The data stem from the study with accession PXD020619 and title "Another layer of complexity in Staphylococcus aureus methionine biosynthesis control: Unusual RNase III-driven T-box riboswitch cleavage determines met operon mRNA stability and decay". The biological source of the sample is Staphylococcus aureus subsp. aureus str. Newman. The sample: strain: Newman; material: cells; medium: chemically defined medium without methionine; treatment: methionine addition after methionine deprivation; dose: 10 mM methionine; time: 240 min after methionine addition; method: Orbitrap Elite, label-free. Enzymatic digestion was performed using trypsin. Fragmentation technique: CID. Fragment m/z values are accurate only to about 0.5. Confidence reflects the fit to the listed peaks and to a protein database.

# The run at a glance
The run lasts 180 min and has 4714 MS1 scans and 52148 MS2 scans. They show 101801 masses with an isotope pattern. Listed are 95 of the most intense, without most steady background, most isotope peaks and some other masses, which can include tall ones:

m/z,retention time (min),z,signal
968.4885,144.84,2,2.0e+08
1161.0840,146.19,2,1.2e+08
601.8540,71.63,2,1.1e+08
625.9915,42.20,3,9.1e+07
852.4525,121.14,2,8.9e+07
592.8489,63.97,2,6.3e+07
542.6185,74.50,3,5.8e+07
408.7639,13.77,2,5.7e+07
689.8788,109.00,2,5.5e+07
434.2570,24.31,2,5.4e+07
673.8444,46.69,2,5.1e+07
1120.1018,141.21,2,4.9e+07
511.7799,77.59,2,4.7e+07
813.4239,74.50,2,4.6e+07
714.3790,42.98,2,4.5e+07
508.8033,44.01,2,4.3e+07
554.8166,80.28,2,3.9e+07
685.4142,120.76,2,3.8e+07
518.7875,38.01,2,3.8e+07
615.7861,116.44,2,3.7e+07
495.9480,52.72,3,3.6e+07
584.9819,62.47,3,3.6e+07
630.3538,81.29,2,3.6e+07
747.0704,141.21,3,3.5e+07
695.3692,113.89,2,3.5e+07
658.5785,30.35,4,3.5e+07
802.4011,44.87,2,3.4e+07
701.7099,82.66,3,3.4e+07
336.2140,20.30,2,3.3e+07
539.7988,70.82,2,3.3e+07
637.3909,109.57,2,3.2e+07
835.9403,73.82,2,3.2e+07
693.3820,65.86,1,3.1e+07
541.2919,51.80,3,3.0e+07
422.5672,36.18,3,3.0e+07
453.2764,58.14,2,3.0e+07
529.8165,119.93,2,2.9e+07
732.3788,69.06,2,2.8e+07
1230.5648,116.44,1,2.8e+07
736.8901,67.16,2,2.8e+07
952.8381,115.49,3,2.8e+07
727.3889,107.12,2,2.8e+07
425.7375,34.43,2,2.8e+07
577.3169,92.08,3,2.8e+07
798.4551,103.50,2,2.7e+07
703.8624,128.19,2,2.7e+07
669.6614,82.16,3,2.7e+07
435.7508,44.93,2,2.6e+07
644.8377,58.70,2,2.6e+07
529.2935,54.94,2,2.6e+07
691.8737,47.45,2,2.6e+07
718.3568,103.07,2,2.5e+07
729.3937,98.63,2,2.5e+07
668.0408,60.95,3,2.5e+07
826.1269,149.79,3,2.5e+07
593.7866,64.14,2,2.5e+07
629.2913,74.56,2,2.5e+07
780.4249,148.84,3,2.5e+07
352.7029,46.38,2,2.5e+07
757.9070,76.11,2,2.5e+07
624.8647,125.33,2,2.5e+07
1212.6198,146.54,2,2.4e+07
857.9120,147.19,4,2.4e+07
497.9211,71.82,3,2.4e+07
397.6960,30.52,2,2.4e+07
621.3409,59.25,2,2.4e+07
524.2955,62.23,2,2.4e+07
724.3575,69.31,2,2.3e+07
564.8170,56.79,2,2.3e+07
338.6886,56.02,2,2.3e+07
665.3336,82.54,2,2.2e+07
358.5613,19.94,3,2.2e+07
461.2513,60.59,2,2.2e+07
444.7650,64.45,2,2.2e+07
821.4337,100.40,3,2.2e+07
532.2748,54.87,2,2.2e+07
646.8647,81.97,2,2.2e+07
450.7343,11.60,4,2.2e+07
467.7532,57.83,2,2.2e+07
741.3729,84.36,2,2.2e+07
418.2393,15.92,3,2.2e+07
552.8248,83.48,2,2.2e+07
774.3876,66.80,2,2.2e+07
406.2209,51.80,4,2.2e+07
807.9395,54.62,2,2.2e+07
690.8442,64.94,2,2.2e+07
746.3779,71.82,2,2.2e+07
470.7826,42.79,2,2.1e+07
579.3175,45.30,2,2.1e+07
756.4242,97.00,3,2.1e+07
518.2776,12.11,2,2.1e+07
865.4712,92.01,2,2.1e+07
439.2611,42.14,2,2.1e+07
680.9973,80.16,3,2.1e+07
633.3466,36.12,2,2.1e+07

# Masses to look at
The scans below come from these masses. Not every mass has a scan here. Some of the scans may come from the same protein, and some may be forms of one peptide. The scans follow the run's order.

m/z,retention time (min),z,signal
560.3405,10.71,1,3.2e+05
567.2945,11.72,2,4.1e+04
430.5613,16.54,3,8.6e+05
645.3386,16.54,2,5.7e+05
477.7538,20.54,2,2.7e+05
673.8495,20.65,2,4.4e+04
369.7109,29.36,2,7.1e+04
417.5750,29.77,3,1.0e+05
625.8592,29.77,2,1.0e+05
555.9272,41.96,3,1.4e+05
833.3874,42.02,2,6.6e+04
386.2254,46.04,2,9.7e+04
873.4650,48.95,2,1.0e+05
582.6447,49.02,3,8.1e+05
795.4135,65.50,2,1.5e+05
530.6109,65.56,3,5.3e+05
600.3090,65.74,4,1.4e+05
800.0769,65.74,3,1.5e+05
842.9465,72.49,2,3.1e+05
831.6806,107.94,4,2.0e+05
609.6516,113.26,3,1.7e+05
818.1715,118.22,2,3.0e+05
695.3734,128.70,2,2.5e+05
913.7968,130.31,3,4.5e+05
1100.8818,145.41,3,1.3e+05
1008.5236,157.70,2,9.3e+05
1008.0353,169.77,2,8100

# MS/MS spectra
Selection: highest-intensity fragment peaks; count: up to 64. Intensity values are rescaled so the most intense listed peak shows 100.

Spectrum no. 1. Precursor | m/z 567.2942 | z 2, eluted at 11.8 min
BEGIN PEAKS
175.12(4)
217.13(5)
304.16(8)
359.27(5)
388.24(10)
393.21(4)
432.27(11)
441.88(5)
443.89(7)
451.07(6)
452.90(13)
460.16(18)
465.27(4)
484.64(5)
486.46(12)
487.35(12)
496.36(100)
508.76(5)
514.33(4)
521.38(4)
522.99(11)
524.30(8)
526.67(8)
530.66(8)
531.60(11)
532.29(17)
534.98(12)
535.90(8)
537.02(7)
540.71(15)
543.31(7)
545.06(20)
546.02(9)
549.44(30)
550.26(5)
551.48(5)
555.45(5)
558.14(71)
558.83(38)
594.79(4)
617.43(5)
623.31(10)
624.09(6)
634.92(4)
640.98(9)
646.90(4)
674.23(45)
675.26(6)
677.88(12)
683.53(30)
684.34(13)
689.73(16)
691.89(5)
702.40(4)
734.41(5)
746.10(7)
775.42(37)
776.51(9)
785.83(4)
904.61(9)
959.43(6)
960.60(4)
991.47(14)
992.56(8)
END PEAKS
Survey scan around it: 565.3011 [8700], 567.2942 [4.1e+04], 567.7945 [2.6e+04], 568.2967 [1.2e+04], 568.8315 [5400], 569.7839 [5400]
Top hit: AASETELKER (99%)
Source protein: Chaperonin GroEL (groEL, A6QIM7)
Peaks accounted for:
  175.12 y1
  304.16 y2
  432.27 y3
  674.23 y5
  775.42 y6
  388.24 y6++
  904.61 y7
  452.90 y7++
  991.47 y8
  496.36 y8++
  359.27 b4
  460.16 b5
  702.40 b7
  959.43 b9
  487.35 y8-H2O++
  558.14 precursor-H2O++
  675.26 y5 iso1
  776.51 y6 iso1
  960.60 b9 iso1
  992.56 y8 iso1

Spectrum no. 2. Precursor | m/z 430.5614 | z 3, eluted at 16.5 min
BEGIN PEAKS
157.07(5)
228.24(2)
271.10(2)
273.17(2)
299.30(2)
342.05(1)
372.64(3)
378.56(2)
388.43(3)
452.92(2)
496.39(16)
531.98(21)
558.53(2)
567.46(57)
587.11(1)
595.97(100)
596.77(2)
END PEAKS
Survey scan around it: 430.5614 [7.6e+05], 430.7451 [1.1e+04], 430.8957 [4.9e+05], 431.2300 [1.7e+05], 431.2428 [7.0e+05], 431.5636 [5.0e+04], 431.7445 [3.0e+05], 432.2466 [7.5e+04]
Relative to scan 1, this peptide measures about 156.09 Da heavier. Shared peaks include that scan's y6++, y7++ and y8++.
Top hit: VGAASETELKER (99%)
Source protein: Chaperonin GroEL (groEL, A6QIM7)
Peaks accounted for:
  388.43 y6++
  452.92 y7++
  496.39 y8++
  531.98 y9++
  567.46 y10++
  595.97 y11++
  228.24 b3

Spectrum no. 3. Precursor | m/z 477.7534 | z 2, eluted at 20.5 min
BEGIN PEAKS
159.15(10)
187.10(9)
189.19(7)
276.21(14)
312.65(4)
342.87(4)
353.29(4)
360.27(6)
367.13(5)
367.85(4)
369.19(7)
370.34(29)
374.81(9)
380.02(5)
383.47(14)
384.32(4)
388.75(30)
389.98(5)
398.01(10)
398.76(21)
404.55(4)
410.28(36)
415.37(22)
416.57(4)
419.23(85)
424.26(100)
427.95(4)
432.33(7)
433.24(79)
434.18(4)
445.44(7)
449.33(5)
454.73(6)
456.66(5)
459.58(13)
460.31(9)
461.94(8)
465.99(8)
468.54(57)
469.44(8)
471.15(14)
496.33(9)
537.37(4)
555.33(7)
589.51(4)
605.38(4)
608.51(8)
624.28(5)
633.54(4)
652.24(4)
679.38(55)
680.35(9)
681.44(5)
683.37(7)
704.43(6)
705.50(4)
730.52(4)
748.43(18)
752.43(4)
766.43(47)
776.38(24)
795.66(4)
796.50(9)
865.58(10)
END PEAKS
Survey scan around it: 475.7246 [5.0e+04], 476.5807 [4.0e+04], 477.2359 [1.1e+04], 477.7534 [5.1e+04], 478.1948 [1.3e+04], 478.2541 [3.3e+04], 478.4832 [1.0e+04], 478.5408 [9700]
Top hit: SALQHAASVA (99%)
Source protein: Chaperonin GroEL (groEL, A6QIM7)
Peaks accounted for:
  189.19 y2
  276.21 y3
  555.33 y6
  683.37 y7
  796.50 y8
  398.76 y8++
  159.15 b2
  608.51 b6
  679.38 b7
  766.43 b8
  865.58 b9
  433.24 b9++
  748.43 b8-H2O
  468.54 precursor-H2O++
  680.35 b7 iso1

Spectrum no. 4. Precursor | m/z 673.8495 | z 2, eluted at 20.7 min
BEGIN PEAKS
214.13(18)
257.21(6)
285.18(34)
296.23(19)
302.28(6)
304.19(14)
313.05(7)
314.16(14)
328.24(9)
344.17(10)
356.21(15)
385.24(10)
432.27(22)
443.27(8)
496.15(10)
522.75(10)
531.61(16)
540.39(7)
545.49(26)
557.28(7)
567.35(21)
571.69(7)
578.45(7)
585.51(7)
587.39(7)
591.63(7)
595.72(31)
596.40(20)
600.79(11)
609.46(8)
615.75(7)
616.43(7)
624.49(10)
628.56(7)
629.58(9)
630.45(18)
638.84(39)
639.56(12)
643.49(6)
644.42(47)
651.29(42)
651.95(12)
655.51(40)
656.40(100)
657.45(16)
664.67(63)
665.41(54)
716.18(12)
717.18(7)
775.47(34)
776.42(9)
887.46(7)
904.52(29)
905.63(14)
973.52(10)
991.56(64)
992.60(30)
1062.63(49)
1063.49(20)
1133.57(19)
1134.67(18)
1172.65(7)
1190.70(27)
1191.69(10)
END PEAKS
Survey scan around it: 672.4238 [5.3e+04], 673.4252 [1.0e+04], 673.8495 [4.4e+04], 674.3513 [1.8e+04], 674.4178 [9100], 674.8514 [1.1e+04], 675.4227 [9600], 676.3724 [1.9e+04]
Relative to scan 2, the neutral mass is about 57.02 Da heavier. Recurring here: scan 2's y10++ and y11++. Moved by the same mass: scan 2's b3 to 285.18.
Top hit: (cam)-VGAASETELKER (85%)
Source protein: Chaperonin GroEL (groEL, A6QIM7)
Peaks accounted for:
  304.19 y2
  432.27 y3
  545.49 y4
  775.47 y6
  904.52 y7
  991.56 y8
  1062.63 y9
  1133.57 y10
  567.35 y10++
  1190.70 y11
  595.72 y11++
  214.13 b2
  285.18 b3
  356.21 b4
  443.27 b5
  656.40 y5-H2O
  973.52 y8-H2O
  257.21 a3
  328.24 a4
  664.67 precursor-H2O++
  657.45 y5-H2O iso1
  776.42 y6 iso1
  905.63 y7 iso1
  992.60 y8 iso1
  1063.49 y9 iso1
  1191.69 y11 iso1

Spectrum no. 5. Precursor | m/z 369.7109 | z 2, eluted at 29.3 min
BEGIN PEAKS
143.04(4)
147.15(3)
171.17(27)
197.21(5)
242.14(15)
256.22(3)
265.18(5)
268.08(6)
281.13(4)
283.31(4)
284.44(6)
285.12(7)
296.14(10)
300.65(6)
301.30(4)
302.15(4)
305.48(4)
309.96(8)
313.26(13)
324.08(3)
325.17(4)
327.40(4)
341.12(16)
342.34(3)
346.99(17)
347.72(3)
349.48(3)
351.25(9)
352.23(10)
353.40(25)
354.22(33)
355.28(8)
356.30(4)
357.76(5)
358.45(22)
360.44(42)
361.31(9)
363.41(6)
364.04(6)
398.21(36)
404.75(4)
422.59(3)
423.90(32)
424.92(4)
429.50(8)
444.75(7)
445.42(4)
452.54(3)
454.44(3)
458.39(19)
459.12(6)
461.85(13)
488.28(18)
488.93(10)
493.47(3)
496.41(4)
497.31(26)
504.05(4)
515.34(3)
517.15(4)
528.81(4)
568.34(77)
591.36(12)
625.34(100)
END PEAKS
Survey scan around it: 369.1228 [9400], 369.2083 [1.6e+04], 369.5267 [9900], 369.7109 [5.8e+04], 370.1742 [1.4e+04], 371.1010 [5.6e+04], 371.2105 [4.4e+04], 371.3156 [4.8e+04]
Top hit: IGAVIHE (99%)
Source protein: Cys-tRNA(Pro)/Cys-tRNA(Cys) deacylase (NWMN_0666, A0A0H3KBF9)
Peaks accounted for:
  285.12 y2
  398.21 y3
  497.31 y4
  568.34 y5
  625.34 y6
  171.17 b2
  242.14 b3
  341.12 b4
  454.44 b5
  591.36 b6
  143.04 a2
  313.26 y6++ or a4
  360.44 precursor-H2O++

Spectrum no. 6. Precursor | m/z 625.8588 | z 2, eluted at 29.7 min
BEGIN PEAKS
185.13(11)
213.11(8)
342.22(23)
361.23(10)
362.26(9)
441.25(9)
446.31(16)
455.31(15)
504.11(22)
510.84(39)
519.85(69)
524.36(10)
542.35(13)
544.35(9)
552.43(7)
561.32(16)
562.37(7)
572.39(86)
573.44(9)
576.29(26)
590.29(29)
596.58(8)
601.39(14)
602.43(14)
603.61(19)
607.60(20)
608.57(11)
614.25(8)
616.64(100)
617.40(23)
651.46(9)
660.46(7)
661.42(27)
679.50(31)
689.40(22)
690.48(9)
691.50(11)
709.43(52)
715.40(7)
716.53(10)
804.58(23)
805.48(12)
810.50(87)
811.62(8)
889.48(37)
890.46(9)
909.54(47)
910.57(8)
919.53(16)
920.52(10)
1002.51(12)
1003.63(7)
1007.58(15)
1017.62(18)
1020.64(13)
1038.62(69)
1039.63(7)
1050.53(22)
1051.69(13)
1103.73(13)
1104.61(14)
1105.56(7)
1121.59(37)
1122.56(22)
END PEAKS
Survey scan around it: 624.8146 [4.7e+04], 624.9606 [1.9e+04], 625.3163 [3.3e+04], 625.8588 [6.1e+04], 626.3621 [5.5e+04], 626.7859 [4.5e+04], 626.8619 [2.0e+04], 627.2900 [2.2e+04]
Top hit: VIEVTHPIQSK (99%)
Source protein: Riboflavin biosynthesis protein (ribF, A0A0H3K8A3)
Peaks accounted for:
  362.26 y3
  572.39 y5
  709.43 y6
  810.50 y7
  909.54 y8
  455.31 y8++
  1038.62 y9
  519.85 y9++
  213.11 b2
  342.22 b3
  441.25 b4
  542.35 b5
  679.50 b6
  889.48 b8
  1017.62 b9
  1104.61 b10
  1020.64 y9-H2O
  510.84 y9-H2O++
  524.36 b5-H2O
  661.42 b6-H2O
  185.13 a2
  651.46 a6
  616.64 precursor-H2O++
  573.44 y5 iso1
  811.62 y7 iso1
  890.46 b8 iso1
  910.57 y8 iso1
  1039.63 y9 iso1
  1105.56 b10 iso1

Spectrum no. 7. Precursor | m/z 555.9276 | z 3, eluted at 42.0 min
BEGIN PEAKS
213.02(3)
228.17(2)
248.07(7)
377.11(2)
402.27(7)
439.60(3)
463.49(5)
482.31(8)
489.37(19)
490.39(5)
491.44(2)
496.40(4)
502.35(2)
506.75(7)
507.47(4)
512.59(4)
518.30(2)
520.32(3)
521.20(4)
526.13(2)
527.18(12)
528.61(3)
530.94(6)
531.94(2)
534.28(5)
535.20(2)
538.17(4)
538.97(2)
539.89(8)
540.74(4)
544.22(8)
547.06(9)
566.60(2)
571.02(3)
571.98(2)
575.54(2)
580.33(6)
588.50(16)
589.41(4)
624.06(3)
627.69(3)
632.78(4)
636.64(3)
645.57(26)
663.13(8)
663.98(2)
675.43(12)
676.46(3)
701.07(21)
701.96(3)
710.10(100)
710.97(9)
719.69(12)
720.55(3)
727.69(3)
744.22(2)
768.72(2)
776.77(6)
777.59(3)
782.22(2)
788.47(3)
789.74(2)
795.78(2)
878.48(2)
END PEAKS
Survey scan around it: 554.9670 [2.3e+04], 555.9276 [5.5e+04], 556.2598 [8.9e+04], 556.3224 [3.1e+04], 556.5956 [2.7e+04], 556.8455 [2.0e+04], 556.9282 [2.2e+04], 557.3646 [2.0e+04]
Top hit: SC(cam)ENYSHISVSGGLR (99%)
Source protein: Cys-tRNA(Pro)/Cys-tRNA(Cys) deacylase (NWMN_0666, A0A0H3KBF9)
Peaks accounted for:
  402.27 y4
  489.37 y5
  675.43 y7
  788.47 y8
  645.57 y12++
  710.10 y13++
  527.18 y14+++
  248.07 b2
  377.11 b3
  878.48 b7
  539.89 b9++
  632.78 b11++
  701.07 y13-H2O++
  588.50 y11++ or y6
  490.39 y5 iso1
  676.46 y7 iso1

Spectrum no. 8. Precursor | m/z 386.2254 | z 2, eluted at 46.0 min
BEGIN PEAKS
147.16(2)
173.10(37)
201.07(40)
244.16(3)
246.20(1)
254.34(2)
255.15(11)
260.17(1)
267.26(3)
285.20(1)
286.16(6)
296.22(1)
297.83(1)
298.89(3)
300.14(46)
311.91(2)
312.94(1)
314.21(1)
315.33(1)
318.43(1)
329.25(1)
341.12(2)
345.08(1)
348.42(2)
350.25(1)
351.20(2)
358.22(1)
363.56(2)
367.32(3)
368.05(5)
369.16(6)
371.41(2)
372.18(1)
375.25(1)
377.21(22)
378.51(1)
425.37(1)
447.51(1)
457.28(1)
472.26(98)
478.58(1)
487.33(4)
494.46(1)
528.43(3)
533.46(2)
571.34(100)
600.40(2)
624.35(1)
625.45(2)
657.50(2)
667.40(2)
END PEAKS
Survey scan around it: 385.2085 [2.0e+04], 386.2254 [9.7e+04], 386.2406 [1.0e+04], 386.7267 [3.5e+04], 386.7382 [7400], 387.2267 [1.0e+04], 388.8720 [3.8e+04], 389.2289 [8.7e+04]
Top hit: SLVPMPK (98%)
Source protein: D-isomer specific 2-hydroxyacid dehydrogenase (NWMN_0801, A0A0H3KBQ5)
Peaks accounted for:
  244.16 y2
  472.26 y4
  571.34 y5
  286.16 y5++
  201.07 b2
  300.14 b3
  528.43 b5
  173.10 a2
  369.16 a4
  377.21 precursor-H2O++

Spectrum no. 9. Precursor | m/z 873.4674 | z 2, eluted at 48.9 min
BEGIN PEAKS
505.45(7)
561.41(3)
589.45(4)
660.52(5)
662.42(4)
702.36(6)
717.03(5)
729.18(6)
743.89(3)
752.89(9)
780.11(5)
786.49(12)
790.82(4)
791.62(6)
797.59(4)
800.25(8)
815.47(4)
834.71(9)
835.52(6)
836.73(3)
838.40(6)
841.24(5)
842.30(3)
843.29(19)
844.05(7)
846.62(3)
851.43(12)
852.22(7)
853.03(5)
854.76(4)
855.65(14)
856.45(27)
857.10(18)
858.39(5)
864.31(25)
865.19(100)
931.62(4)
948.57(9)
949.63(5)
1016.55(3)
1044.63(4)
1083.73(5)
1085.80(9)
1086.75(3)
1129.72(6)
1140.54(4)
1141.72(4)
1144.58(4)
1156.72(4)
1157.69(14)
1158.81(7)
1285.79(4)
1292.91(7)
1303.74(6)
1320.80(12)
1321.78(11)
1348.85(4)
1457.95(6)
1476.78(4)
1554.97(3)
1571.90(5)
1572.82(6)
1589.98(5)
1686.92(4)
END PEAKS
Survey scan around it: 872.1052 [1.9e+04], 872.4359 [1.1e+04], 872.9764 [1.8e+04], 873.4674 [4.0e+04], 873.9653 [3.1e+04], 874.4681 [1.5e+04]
Top hit: RLQGFNTNILYHNR (99%)
Source protein: D-isomer specific 2-hydroxyacid dehydrogenase (NWMN_0801, A0A0H3KBQ5)
Peaks accounted for:
  589.45 y4
  702.36 y5
  815.47 y6
  1144.58 y9
  1348.85 y11
  1476.78 y12
  1589.98 y13
  931.62 b8
  1044.63 b9
  1157.69 b10
  1320.80 b11
  1457.95 b12
  797.59 y6-H2O
  1572.82 y13-NH3
  1140.54 b10-NH3
  1303.74 b11-NH3
  1554.97 b13-NH3
  1129.72 a10
  786.49 b13++ or y13-H2O++
  864.31 precursor-H2O++
  1158.81 b10 iso1
  1321.78 b11 iso1

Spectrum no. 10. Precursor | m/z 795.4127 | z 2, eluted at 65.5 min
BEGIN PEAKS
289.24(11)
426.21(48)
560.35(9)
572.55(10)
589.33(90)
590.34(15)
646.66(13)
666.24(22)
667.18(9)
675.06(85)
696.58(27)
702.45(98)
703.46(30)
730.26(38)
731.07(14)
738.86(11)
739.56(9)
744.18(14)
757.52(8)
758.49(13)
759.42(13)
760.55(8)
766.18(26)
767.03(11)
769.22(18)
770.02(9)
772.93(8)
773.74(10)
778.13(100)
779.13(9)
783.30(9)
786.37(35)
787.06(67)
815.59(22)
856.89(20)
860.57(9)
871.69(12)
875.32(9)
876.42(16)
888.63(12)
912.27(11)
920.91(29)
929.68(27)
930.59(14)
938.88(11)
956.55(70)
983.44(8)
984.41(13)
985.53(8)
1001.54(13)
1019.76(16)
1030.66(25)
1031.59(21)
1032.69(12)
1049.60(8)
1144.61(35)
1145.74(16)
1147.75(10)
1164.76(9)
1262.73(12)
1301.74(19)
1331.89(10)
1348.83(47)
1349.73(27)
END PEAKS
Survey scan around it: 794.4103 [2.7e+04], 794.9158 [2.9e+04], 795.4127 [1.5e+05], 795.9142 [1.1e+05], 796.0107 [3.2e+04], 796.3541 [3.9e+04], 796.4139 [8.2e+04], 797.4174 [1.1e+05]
Against scan 9, this peptide measures about 156.11 Da lighter. Recurring here: scan 9's y4, y5, y6, y9 and y11. Shifted by that mass: that scan's b9 to 888.63 (b8 here), b10 to 1001.54 (b9 here), b11 to 1164.76 (b10 here), b12 to 1301.74 (b11 here).
Top hit: LQGFNTNILYHNR (99%)
Source protein: D-isomer specific 2-hydroxyacid dehydrogenase (NWMN_0801, A0A0H3KBQ5)
Peaks accounted for:
  289.24 y2
  426.21 y3
  589.33 y4
  702.45 y5
  815.59 y6
  929.68 y7
  1030.66 y8
  1144.61 y9
  646.66 y10++
  1348.83 y11
  675.06 y11++
  560.35 b5
  888.63 b8
  1001.54 b9
  1164.76 b10
  1301.74 b11
  757.52 b7-H2O
  758.49 b7-NH3
  1147.75 b10-NH3
  860.57 a8
  786.37 precursor-H2O++
  590.34 y4 iso1
  703.46 y5 iso1
  930.59 y7 iso1
  1145.74 y9 iso1
  1349.73 y11 iso1

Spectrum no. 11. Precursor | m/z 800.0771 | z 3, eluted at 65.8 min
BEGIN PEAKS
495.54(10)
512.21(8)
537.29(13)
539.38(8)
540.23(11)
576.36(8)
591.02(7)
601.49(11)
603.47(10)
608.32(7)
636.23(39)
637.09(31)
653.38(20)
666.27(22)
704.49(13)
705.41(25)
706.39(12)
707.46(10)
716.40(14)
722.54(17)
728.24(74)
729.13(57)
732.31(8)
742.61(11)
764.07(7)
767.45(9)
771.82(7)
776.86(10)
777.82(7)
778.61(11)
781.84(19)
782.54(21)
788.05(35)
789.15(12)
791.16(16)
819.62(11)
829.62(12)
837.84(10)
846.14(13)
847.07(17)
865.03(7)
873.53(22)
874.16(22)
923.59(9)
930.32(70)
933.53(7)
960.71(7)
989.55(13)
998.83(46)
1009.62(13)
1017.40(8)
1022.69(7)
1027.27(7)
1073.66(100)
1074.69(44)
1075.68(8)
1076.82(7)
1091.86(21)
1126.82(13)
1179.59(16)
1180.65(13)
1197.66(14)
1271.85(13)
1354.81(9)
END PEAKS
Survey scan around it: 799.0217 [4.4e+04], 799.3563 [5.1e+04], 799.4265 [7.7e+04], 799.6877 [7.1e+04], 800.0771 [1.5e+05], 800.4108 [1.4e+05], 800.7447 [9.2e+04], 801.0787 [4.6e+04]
Top hit: SEWHINNQSTKPFLIQQAEK (99%)
Source protein: Uncharacterized protein (NWMN_0762, A0A0H3KBM1)
Peaks accounted for:
  603.47 y5
  716.40 y6
  829.62 y7
  1073.66 y9
  601.49 y10++
  873.53 y15++
  930.32 y16++
  998.83 y17++
  666.27 y17+++
  1091.86 y18++
  728.24 y18+++
  540.23 b4
  653.38 b5
  767.45 b6
  1009.62 b8
  1197.66 b10
  1126.82 b19++
  1179.59 b10-H2O
  512.21 a4
  1074.69 y9 iso1
  1180.65 b10-H2O iso1

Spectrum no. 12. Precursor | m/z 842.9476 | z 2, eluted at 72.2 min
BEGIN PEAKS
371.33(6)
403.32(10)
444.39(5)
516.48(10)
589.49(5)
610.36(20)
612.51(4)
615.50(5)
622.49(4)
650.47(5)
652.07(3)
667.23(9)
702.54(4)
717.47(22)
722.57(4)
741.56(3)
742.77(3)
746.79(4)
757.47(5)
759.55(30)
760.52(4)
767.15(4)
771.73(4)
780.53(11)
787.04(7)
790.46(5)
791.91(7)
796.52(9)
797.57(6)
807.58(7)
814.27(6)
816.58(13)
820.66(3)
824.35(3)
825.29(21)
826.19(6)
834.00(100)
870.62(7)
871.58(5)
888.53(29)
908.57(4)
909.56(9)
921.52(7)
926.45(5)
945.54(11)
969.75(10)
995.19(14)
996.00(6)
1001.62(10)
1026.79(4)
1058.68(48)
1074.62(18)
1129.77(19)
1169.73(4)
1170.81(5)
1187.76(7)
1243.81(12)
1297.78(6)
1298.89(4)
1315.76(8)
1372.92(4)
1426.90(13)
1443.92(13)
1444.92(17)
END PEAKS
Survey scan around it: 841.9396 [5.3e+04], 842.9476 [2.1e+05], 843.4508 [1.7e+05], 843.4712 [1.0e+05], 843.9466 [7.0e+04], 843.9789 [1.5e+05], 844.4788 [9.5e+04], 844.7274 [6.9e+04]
Top hit: QIAENAGLEGSVIVER (99%)
Source protein: Chaperonin GroEL (groEL, A6QIM7)
Peaks accounted for:
  403.32 y3
  516.48 y4
  615.50 y5
  702.54 y6
  759.55 y7
  888.53 y8
  1001.62 y9
  1058.68 y10
  1129.77 y11
  1243.81 y12
  622.49 y12++
  1372.92 y13
  1443.92 y14
  722.57 y14++
  926.45 b9
  1169.73 b12
  741.56 y7-H2O
  870.62 y8-H2O
  1426.90 y14-NH3
  610.36 b6-NH3
  780.53 b8-NH3
  908.57 b9-H2O
  909.56 b9-NH3
  834.00 precursor-H2O++
  760.52 y7 iso1

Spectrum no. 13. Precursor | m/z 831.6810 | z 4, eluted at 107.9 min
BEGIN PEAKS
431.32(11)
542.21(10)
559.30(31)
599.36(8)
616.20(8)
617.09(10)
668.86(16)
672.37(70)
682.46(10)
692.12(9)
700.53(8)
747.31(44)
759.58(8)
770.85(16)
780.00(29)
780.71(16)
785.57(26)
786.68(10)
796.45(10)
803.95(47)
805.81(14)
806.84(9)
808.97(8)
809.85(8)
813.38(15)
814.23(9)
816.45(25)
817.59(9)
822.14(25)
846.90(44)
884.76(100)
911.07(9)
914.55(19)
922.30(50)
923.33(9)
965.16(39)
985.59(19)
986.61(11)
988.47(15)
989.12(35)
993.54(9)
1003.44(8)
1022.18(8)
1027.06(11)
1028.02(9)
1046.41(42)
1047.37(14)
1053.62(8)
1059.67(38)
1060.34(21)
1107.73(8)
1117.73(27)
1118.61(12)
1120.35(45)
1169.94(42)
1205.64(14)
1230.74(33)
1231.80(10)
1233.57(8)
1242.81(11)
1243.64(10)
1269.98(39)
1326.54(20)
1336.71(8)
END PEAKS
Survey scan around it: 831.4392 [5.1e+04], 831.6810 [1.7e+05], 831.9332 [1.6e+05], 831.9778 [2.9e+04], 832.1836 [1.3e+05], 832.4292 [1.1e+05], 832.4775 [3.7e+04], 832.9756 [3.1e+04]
Top hit: IKYEVHSFEVPEEHLSGQEVAELIQANVK as its M+1 isotope (60%); IKYEVHSFEVPEEHLSGQ(deam)EVAELIQANVK (30%)
Source protein: Cys-tRNA(Pro)/Cys-tRNA(Cys) deacylase (NWMN_0666, A0A0H3KBF9)
Fragments explained for the leading candidate:
  431.32 y4
  559.30 y5
  672.37 y6
  785.57 y7
  914.55 y8
  985.59 y9
  1046.41 y19++
  1233.57 y22++
  1120.35 b19++
  747.31 b19+++
  1169.94 b20++
  803.95 b21+++
  1269.98 b22++
  846.90 b22+++
  884.76 b23+++
  922.30 b24+++
  965.16 b25+++
  1059.67 b28+++
  1336.71 y24-H2O++
  786.68 y7 iso1
  986.61 y9 iso1

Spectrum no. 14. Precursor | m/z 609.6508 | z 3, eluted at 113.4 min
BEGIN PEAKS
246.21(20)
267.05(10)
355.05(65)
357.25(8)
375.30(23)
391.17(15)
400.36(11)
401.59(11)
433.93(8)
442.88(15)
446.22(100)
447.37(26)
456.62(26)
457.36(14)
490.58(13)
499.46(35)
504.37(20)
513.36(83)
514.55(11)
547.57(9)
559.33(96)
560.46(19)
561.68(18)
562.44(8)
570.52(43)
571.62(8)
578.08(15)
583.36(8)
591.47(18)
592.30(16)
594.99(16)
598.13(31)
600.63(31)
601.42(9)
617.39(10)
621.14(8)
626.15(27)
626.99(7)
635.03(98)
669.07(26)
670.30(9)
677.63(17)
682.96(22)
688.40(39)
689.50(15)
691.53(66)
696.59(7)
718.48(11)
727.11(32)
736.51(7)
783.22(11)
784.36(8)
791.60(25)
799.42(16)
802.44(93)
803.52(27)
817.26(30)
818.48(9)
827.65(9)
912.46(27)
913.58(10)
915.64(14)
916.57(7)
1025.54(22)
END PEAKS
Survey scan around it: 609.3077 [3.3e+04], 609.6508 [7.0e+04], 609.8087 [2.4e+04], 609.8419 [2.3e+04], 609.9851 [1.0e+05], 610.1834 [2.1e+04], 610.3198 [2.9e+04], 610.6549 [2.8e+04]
Top hit: GHDKVFDILNEIAEAR (99%)
Source protein: Riboflavin biosynthesis protein (ribF, A0A0H3K8A3)
Peaks accounted for:
  246.21 y2
  375.30 y3
  446.22 y4
  559.33 y5
  688.40 y6
  802.44 y7
  915.64 y8
  817.26 y14++
  799.42 b7
  400.36 b7++
  912.46 b8
  1025.54 b9
  513.36 b9++
  570.52 b10++
  635.03 b11++
  691.53 b12++
  727.11 b13++
  791.60 b14++
  357.25 y3-H2O
  504.37 b9-H2O++
  447.37 y4 iso1
  560.46 y5 iso1
  689.50 y6 iso1
  803.52 y7 iso1
  913.58 b8 iso1
  916.57 y8 iso1

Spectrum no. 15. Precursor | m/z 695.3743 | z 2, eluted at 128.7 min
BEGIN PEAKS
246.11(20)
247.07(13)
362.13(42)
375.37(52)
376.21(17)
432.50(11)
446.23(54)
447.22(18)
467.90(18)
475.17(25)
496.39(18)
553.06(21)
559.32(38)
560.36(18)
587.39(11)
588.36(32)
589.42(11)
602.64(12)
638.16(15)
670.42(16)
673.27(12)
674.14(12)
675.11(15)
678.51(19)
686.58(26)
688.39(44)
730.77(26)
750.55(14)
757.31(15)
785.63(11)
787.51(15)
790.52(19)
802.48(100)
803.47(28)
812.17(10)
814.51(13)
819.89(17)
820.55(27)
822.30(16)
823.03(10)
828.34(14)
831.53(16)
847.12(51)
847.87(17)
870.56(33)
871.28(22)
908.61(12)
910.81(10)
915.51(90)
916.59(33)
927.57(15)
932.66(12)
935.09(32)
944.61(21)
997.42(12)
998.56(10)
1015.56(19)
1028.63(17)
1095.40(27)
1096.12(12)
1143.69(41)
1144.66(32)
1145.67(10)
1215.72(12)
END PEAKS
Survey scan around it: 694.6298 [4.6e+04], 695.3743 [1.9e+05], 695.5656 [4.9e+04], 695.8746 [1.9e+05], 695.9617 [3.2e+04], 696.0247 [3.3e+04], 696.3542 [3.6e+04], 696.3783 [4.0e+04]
Relative to scan 14, this peptide measures about 437.20 Da lighter. The peaks in common include that scan's y2, y3, y4, y5, y6, y7 and y8. Shifted by that mass: scan 14's b7 to 362.13 (b3 here), b8 to 475.17 (b4 here), b9 to 588.36 (b5 here).
Top hit: VFDILNEIAEAR (99%)
Source protein: Riboflavin biosynthesis protein (ribF, A0A0H3K8A3)
Peaks accounted for:
  246.11 y2
  375.37 y3
  446.23 y4
  559.32 y5
  688.39 y6
  802.48 y7
  915.51 y8
  1028.63 y9
  1143.69 y10
  362.13 b3
  475.17 b4
  588.36 b5
  831.53 b7
  944.61 b8
  1015.56 b9
  1215.72 b11
  814.51 b7-NH3
  927.57 b8-NH3
  997.42 b9-H2O
  686.58 precursor-H2O++
  376.21 y3 iso1
  589.42 b5 iso1
  803.47 y7 iso1
  916.59 y8 iso1

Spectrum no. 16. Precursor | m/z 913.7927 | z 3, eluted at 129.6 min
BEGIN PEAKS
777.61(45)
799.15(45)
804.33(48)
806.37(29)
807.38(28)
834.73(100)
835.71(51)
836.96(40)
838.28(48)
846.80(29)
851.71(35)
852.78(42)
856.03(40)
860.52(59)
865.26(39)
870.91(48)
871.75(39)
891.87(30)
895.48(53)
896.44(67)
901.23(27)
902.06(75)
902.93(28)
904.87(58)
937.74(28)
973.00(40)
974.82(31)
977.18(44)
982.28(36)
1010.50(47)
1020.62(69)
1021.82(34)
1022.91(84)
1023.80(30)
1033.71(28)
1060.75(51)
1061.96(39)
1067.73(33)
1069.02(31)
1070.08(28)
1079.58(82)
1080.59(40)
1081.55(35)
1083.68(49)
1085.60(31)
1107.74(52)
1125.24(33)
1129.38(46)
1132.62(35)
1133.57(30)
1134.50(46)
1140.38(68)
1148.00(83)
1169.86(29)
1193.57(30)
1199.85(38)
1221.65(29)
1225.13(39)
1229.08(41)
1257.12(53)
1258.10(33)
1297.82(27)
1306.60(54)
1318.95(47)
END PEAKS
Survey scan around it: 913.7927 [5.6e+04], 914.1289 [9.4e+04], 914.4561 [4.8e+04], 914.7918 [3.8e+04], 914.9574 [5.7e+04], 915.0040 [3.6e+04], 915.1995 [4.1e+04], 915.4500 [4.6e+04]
Top hit: IVEAEKYVEADAWQSWGPYLLSGK (90%)
Source protein: D-isomer specific 2-hydroxyacid dehydrogenase (NWMN_0801, A0A0H3KBQ5)
Peaks accounted for:
  777.61 y7
  834.73 y8
  1020.62 y9
  1107.74 y10
  904.87 y16++
  1199.85 y21++
  1132.62 b10
  860.52 b15++
  982.28 b17++
  1033.71 a9
  835.71 y8 iso1
  1133.57 b10 iso1

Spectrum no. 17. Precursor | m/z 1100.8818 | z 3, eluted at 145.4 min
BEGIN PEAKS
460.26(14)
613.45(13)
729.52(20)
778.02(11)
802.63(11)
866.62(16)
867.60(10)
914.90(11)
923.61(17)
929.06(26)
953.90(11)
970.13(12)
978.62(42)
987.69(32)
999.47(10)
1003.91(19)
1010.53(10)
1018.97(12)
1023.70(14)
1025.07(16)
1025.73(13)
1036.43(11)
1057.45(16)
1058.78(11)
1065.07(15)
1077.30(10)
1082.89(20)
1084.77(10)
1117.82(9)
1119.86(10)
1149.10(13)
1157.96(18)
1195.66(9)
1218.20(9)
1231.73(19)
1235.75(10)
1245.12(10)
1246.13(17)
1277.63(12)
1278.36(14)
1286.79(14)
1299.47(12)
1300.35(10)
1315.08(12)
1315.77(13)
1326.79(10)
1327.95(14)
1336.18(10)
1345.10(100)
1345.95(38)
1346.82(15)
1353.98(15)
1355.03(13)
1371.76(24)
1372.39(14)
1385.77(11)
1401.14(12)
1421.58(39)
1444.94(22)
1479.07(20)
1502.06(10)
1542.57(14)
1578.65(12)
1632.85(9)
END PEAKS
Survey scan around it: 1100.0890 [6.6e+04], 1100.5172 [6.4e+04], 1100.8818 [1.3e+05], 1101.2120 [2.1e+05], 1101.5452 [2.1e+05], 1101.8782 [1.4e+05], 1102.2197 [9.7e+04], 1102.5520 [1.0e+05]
Top hit: (cam)-LKNAEPGVGFNAATNEWVNMLEEGIVDPTK (40%); LK(cam)NAEPGVGFNAATNEWVNMLEEGIVDPTK (20%); LKNAE(cam)PGVGFNAATNEWVNMLEEGIVDPTK (5%)
Source protein: Chaperonin GroEL (groEL, A6QIM7), if the peptide is right
Fragments explained for the leading candidate:
  460.26 y4
  729.52 y7
  987.69 y9
  1231.73 y11
  1023.70 y18++
  1218.20 y22++
  1345.10 y25++
  1502.06 y28++
  613.45 b5
  866.62 b8
  923.61 b9
  1326.79 b13
  978.62 b18++
  1157.96 b21++
  1286.79 b23++
  1371.76 b25++
  1421.58 b26++
  1479.07 b27++
  1444.94 y13 or y27++
  867.60 b8 iso1

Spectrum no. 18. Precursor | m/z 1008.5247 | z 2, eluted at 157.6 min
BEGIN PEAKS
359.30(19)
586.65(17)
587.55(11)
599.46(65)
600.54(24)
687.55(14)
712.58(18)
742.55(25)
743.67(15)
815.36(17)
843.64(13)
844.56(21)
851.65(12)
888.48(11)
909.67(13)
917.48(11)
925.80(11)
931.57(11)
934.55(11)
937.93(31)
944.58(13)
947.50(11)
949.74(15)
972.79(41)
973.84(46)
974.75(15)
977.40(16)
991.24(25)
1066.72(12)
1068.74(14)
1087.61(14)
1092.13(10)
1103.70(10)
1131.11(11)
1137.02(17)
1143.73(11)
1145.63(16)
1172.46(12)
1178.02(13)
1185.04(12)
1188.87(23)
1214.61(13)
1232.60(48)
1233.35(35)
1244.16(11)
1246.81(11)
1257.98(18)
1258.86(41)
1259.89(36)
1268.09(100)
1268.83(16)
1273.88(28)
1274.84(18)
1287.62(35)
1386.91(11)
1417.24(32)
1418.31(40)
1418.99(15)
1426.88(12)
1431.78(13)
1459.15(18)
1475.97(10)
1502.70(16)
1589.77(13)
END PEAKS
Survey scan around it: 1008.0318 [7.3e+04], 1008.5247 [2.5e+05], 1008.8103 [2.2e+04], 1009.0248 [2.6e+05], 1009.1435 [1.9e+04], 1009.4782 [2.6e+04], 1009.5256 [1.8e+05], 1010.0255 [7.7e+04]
Top hit: VSEIEAEGDIETGVN(deam)IVLK (60%)
Source protein: Chaperonin GroEL (groEL, A6QIM7), if the peptide is right
Peaks accounted for:
  359.30 y3
  844.56 y8
  973.84 y9
  1258.86 y12
  1459.15 y14
  815.36 b8
  1273.88 b12
  1068.74 y10-H2O
  974.75 y9 iso1
  1259.89 y12 iso1
  1274.84 b12 iso1

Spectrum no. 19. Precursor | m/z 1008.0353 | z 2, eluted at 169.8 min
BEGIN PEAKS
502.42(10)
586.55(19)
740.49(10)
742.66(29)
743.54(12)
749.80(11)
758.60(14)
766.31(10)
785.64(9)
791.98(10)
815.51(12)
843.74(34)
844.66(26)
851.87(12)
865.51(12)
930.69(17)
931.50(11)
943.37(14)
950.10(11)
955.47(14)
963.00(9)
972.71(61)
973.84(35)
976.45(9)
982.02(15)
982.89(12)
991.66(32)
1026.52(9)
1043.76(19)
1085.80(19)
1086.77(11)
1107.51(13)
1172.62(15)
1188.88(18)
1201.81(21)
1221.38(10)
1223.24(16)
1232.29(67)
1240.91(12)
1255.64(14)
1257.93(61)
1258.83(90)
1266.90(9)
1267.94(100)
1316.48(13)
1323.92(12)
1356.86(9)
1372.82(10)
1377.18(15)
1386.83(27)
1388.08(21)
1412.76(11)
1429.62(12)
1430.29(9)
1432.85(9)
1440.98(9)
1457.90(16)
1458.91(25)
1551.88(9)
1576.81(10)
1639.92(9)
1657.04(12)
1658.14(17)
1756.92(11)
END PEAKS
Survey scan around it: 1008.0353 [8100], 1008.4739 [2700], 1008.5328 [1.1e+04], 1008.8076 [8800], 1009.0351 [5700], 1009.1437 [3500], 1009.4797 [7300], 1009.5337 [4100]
Top hit: VSEIEAEGDIETGVNIVLK (99%)
Source protein: Chaperonin GroEL (groEL, A6QIM7)
Peaks accounted for:
  586.55 y5
  742.66 y7
  843.74 y8
  972.71 y9
  1085.80 y10
  1257.93 y12
  1386.83 y13
  1457.90 y14
  758.60 b7
  815.51 b8
  930.69 b9
  1043.76 b10
  1172.62 b11
  1429.62 b14
  1657.04 b16
  1240.91 y12-NH3
  1440.98 y14-NH3
  740.49 b7-H2O
  1255.64 b12-H2O
  1639.92 b16-NH3
  743.54 y7 iso1
  931.50 b9 iso1
  973.84 y9 iso1
  1086.77 y10 iso1

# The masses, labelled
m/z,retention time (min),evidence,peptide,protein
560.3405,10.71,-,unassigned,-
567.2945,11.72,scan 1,AASETELKER,groEL
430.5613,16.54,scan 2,VGAASETELKER,groEL
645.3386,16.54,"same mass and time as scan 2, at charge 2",VGAASETELKER,groEL
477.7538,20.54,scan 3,SALQHAASVA,groEL
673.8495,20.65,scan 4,(cam)-VGAASETELKER,groEL
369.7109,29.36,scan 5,IGAVIHE,Cys-tRNA(Pro)/Cys-tRNA(Cys) deacylase (A0A0H3KBF9)
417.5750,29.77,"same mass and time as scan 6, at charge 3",VIEVTHPIQSK,ribF
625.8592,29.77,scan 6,VIEVTHPIQSK,ribF
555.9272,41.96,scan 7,SC(cam)ENYSHISVSGGLR,Cys-tRNA(Pro)/Cys-tRNA(Cys) deacylase (A0A0H3KBF9)
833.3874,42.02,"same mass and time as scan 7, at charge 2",SC(cam)ENYSHISVSGGLR,Cys-tRNA(Pro)/Cys-tRNA(Cys) deacylase (A0A0H3KBF9)
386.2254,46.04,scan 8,SLVPMPK,D-isomer specific 2-hydroxyacid dehydrogenase (A0A0H3KBQ5)
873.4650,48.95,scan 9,RLQGFNTNILYHNR,D-isomer specific 2-hydroxyacid dehydrogenase (A0A0H3KBQ5)
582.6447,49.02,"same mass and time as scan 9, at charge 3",RLQGFNTNILYHNR,D-isomer specific 2-hydroxyacid dehydrogenase (A0A0H3KBQ5)
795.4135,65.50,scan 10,LQGFNTNILYHNR,D-isomer specific 2-hydroxyacid dehydrogenase (A0A0H3KBQ5)
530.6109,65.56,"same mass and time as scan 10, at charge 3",LQGFNTNILYHNR,D-isomer specific 2-hydroxyacid dehydrogenase (A0A0H3KBQ5)
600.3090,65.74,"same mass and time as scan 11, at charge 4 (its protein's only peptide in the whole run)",SEWHINNQSTKPFLIQQAEK,Uncharacterized protein (A0A0H3KBM1) (rests on one peptide)
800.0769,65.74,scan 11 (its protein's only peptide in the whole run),SEWHINNQSTKPFLIQQAEK,Uncharacterized protein (A0A0H3KBM1) (rests on one peptide)
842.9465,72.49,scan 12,QIAENAGLEGSVIVER,groEL
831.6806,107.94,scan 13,IKYEVHSFEVPEEHLSGQEVAELIQANVK as its M+1 isotope (uncertain),Cys-tRNA(Pro)/Cys-tRNA(Cys) deacylase (A0A0H3KBF9)
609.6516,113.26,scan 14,GHDKVFDILNEIAEAR,ribF
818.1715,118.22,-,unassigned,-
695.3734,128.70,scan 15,VFDILNEIAEAR,ribF
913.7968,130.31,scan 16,IVEAEKYVEADAWQSWGPYLLSGK,D-isomer specific 2-hydroxyacid dehydrogenase (A0A0H3KBQ5)
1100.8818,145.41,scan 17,(cam)-LKNAEPGVGFNAATNEWVNMLEEGIVDPTK (only a guess),"groEL, if the peptide is right"
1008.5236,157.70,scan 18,VSEIEAEGDIETGVN(deam)IVLK (uncertain),"groEL, if the peptide is right"
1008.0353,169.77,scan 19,VSEIEAEGDIETGVNIVLK,groEL

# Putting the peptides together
- Scans 1, 2, 3, 4, 12 and 19: 5 peptides of Chaperonin GroEL (groEL, A6QIM7). These scans cover residues 379-390, 424-442, 450-465 and 499-508 of its 538 residues. Scans 17 and 18 may belong here too.
- Scans 5, 7 and 13: 3 peptides of Cys-tRNA(Pro)/Cys-tRNA(Cys) deacylase (NWMN_0666, A0A0H3KBF9). These scans cover residues 18-46, 121-135 and 154-160 of its 160 residues.
- Scans 6, 14 and 15: 3 peptides of Riboflavin biosynthesis protein (ribF, A0A0H3K8A3). These scans cover residues 3-13 and 33-48 of its 323 residues.
- Scans 8, 9, 10 and 16: 4 peptides of D-isomer specific 2-hydroxyacid dehydrogenase (NWMN_0801, A0A0H3KBQ5). These scans cover residues 30-36, 119-142 and 164-177 of its 319 residues.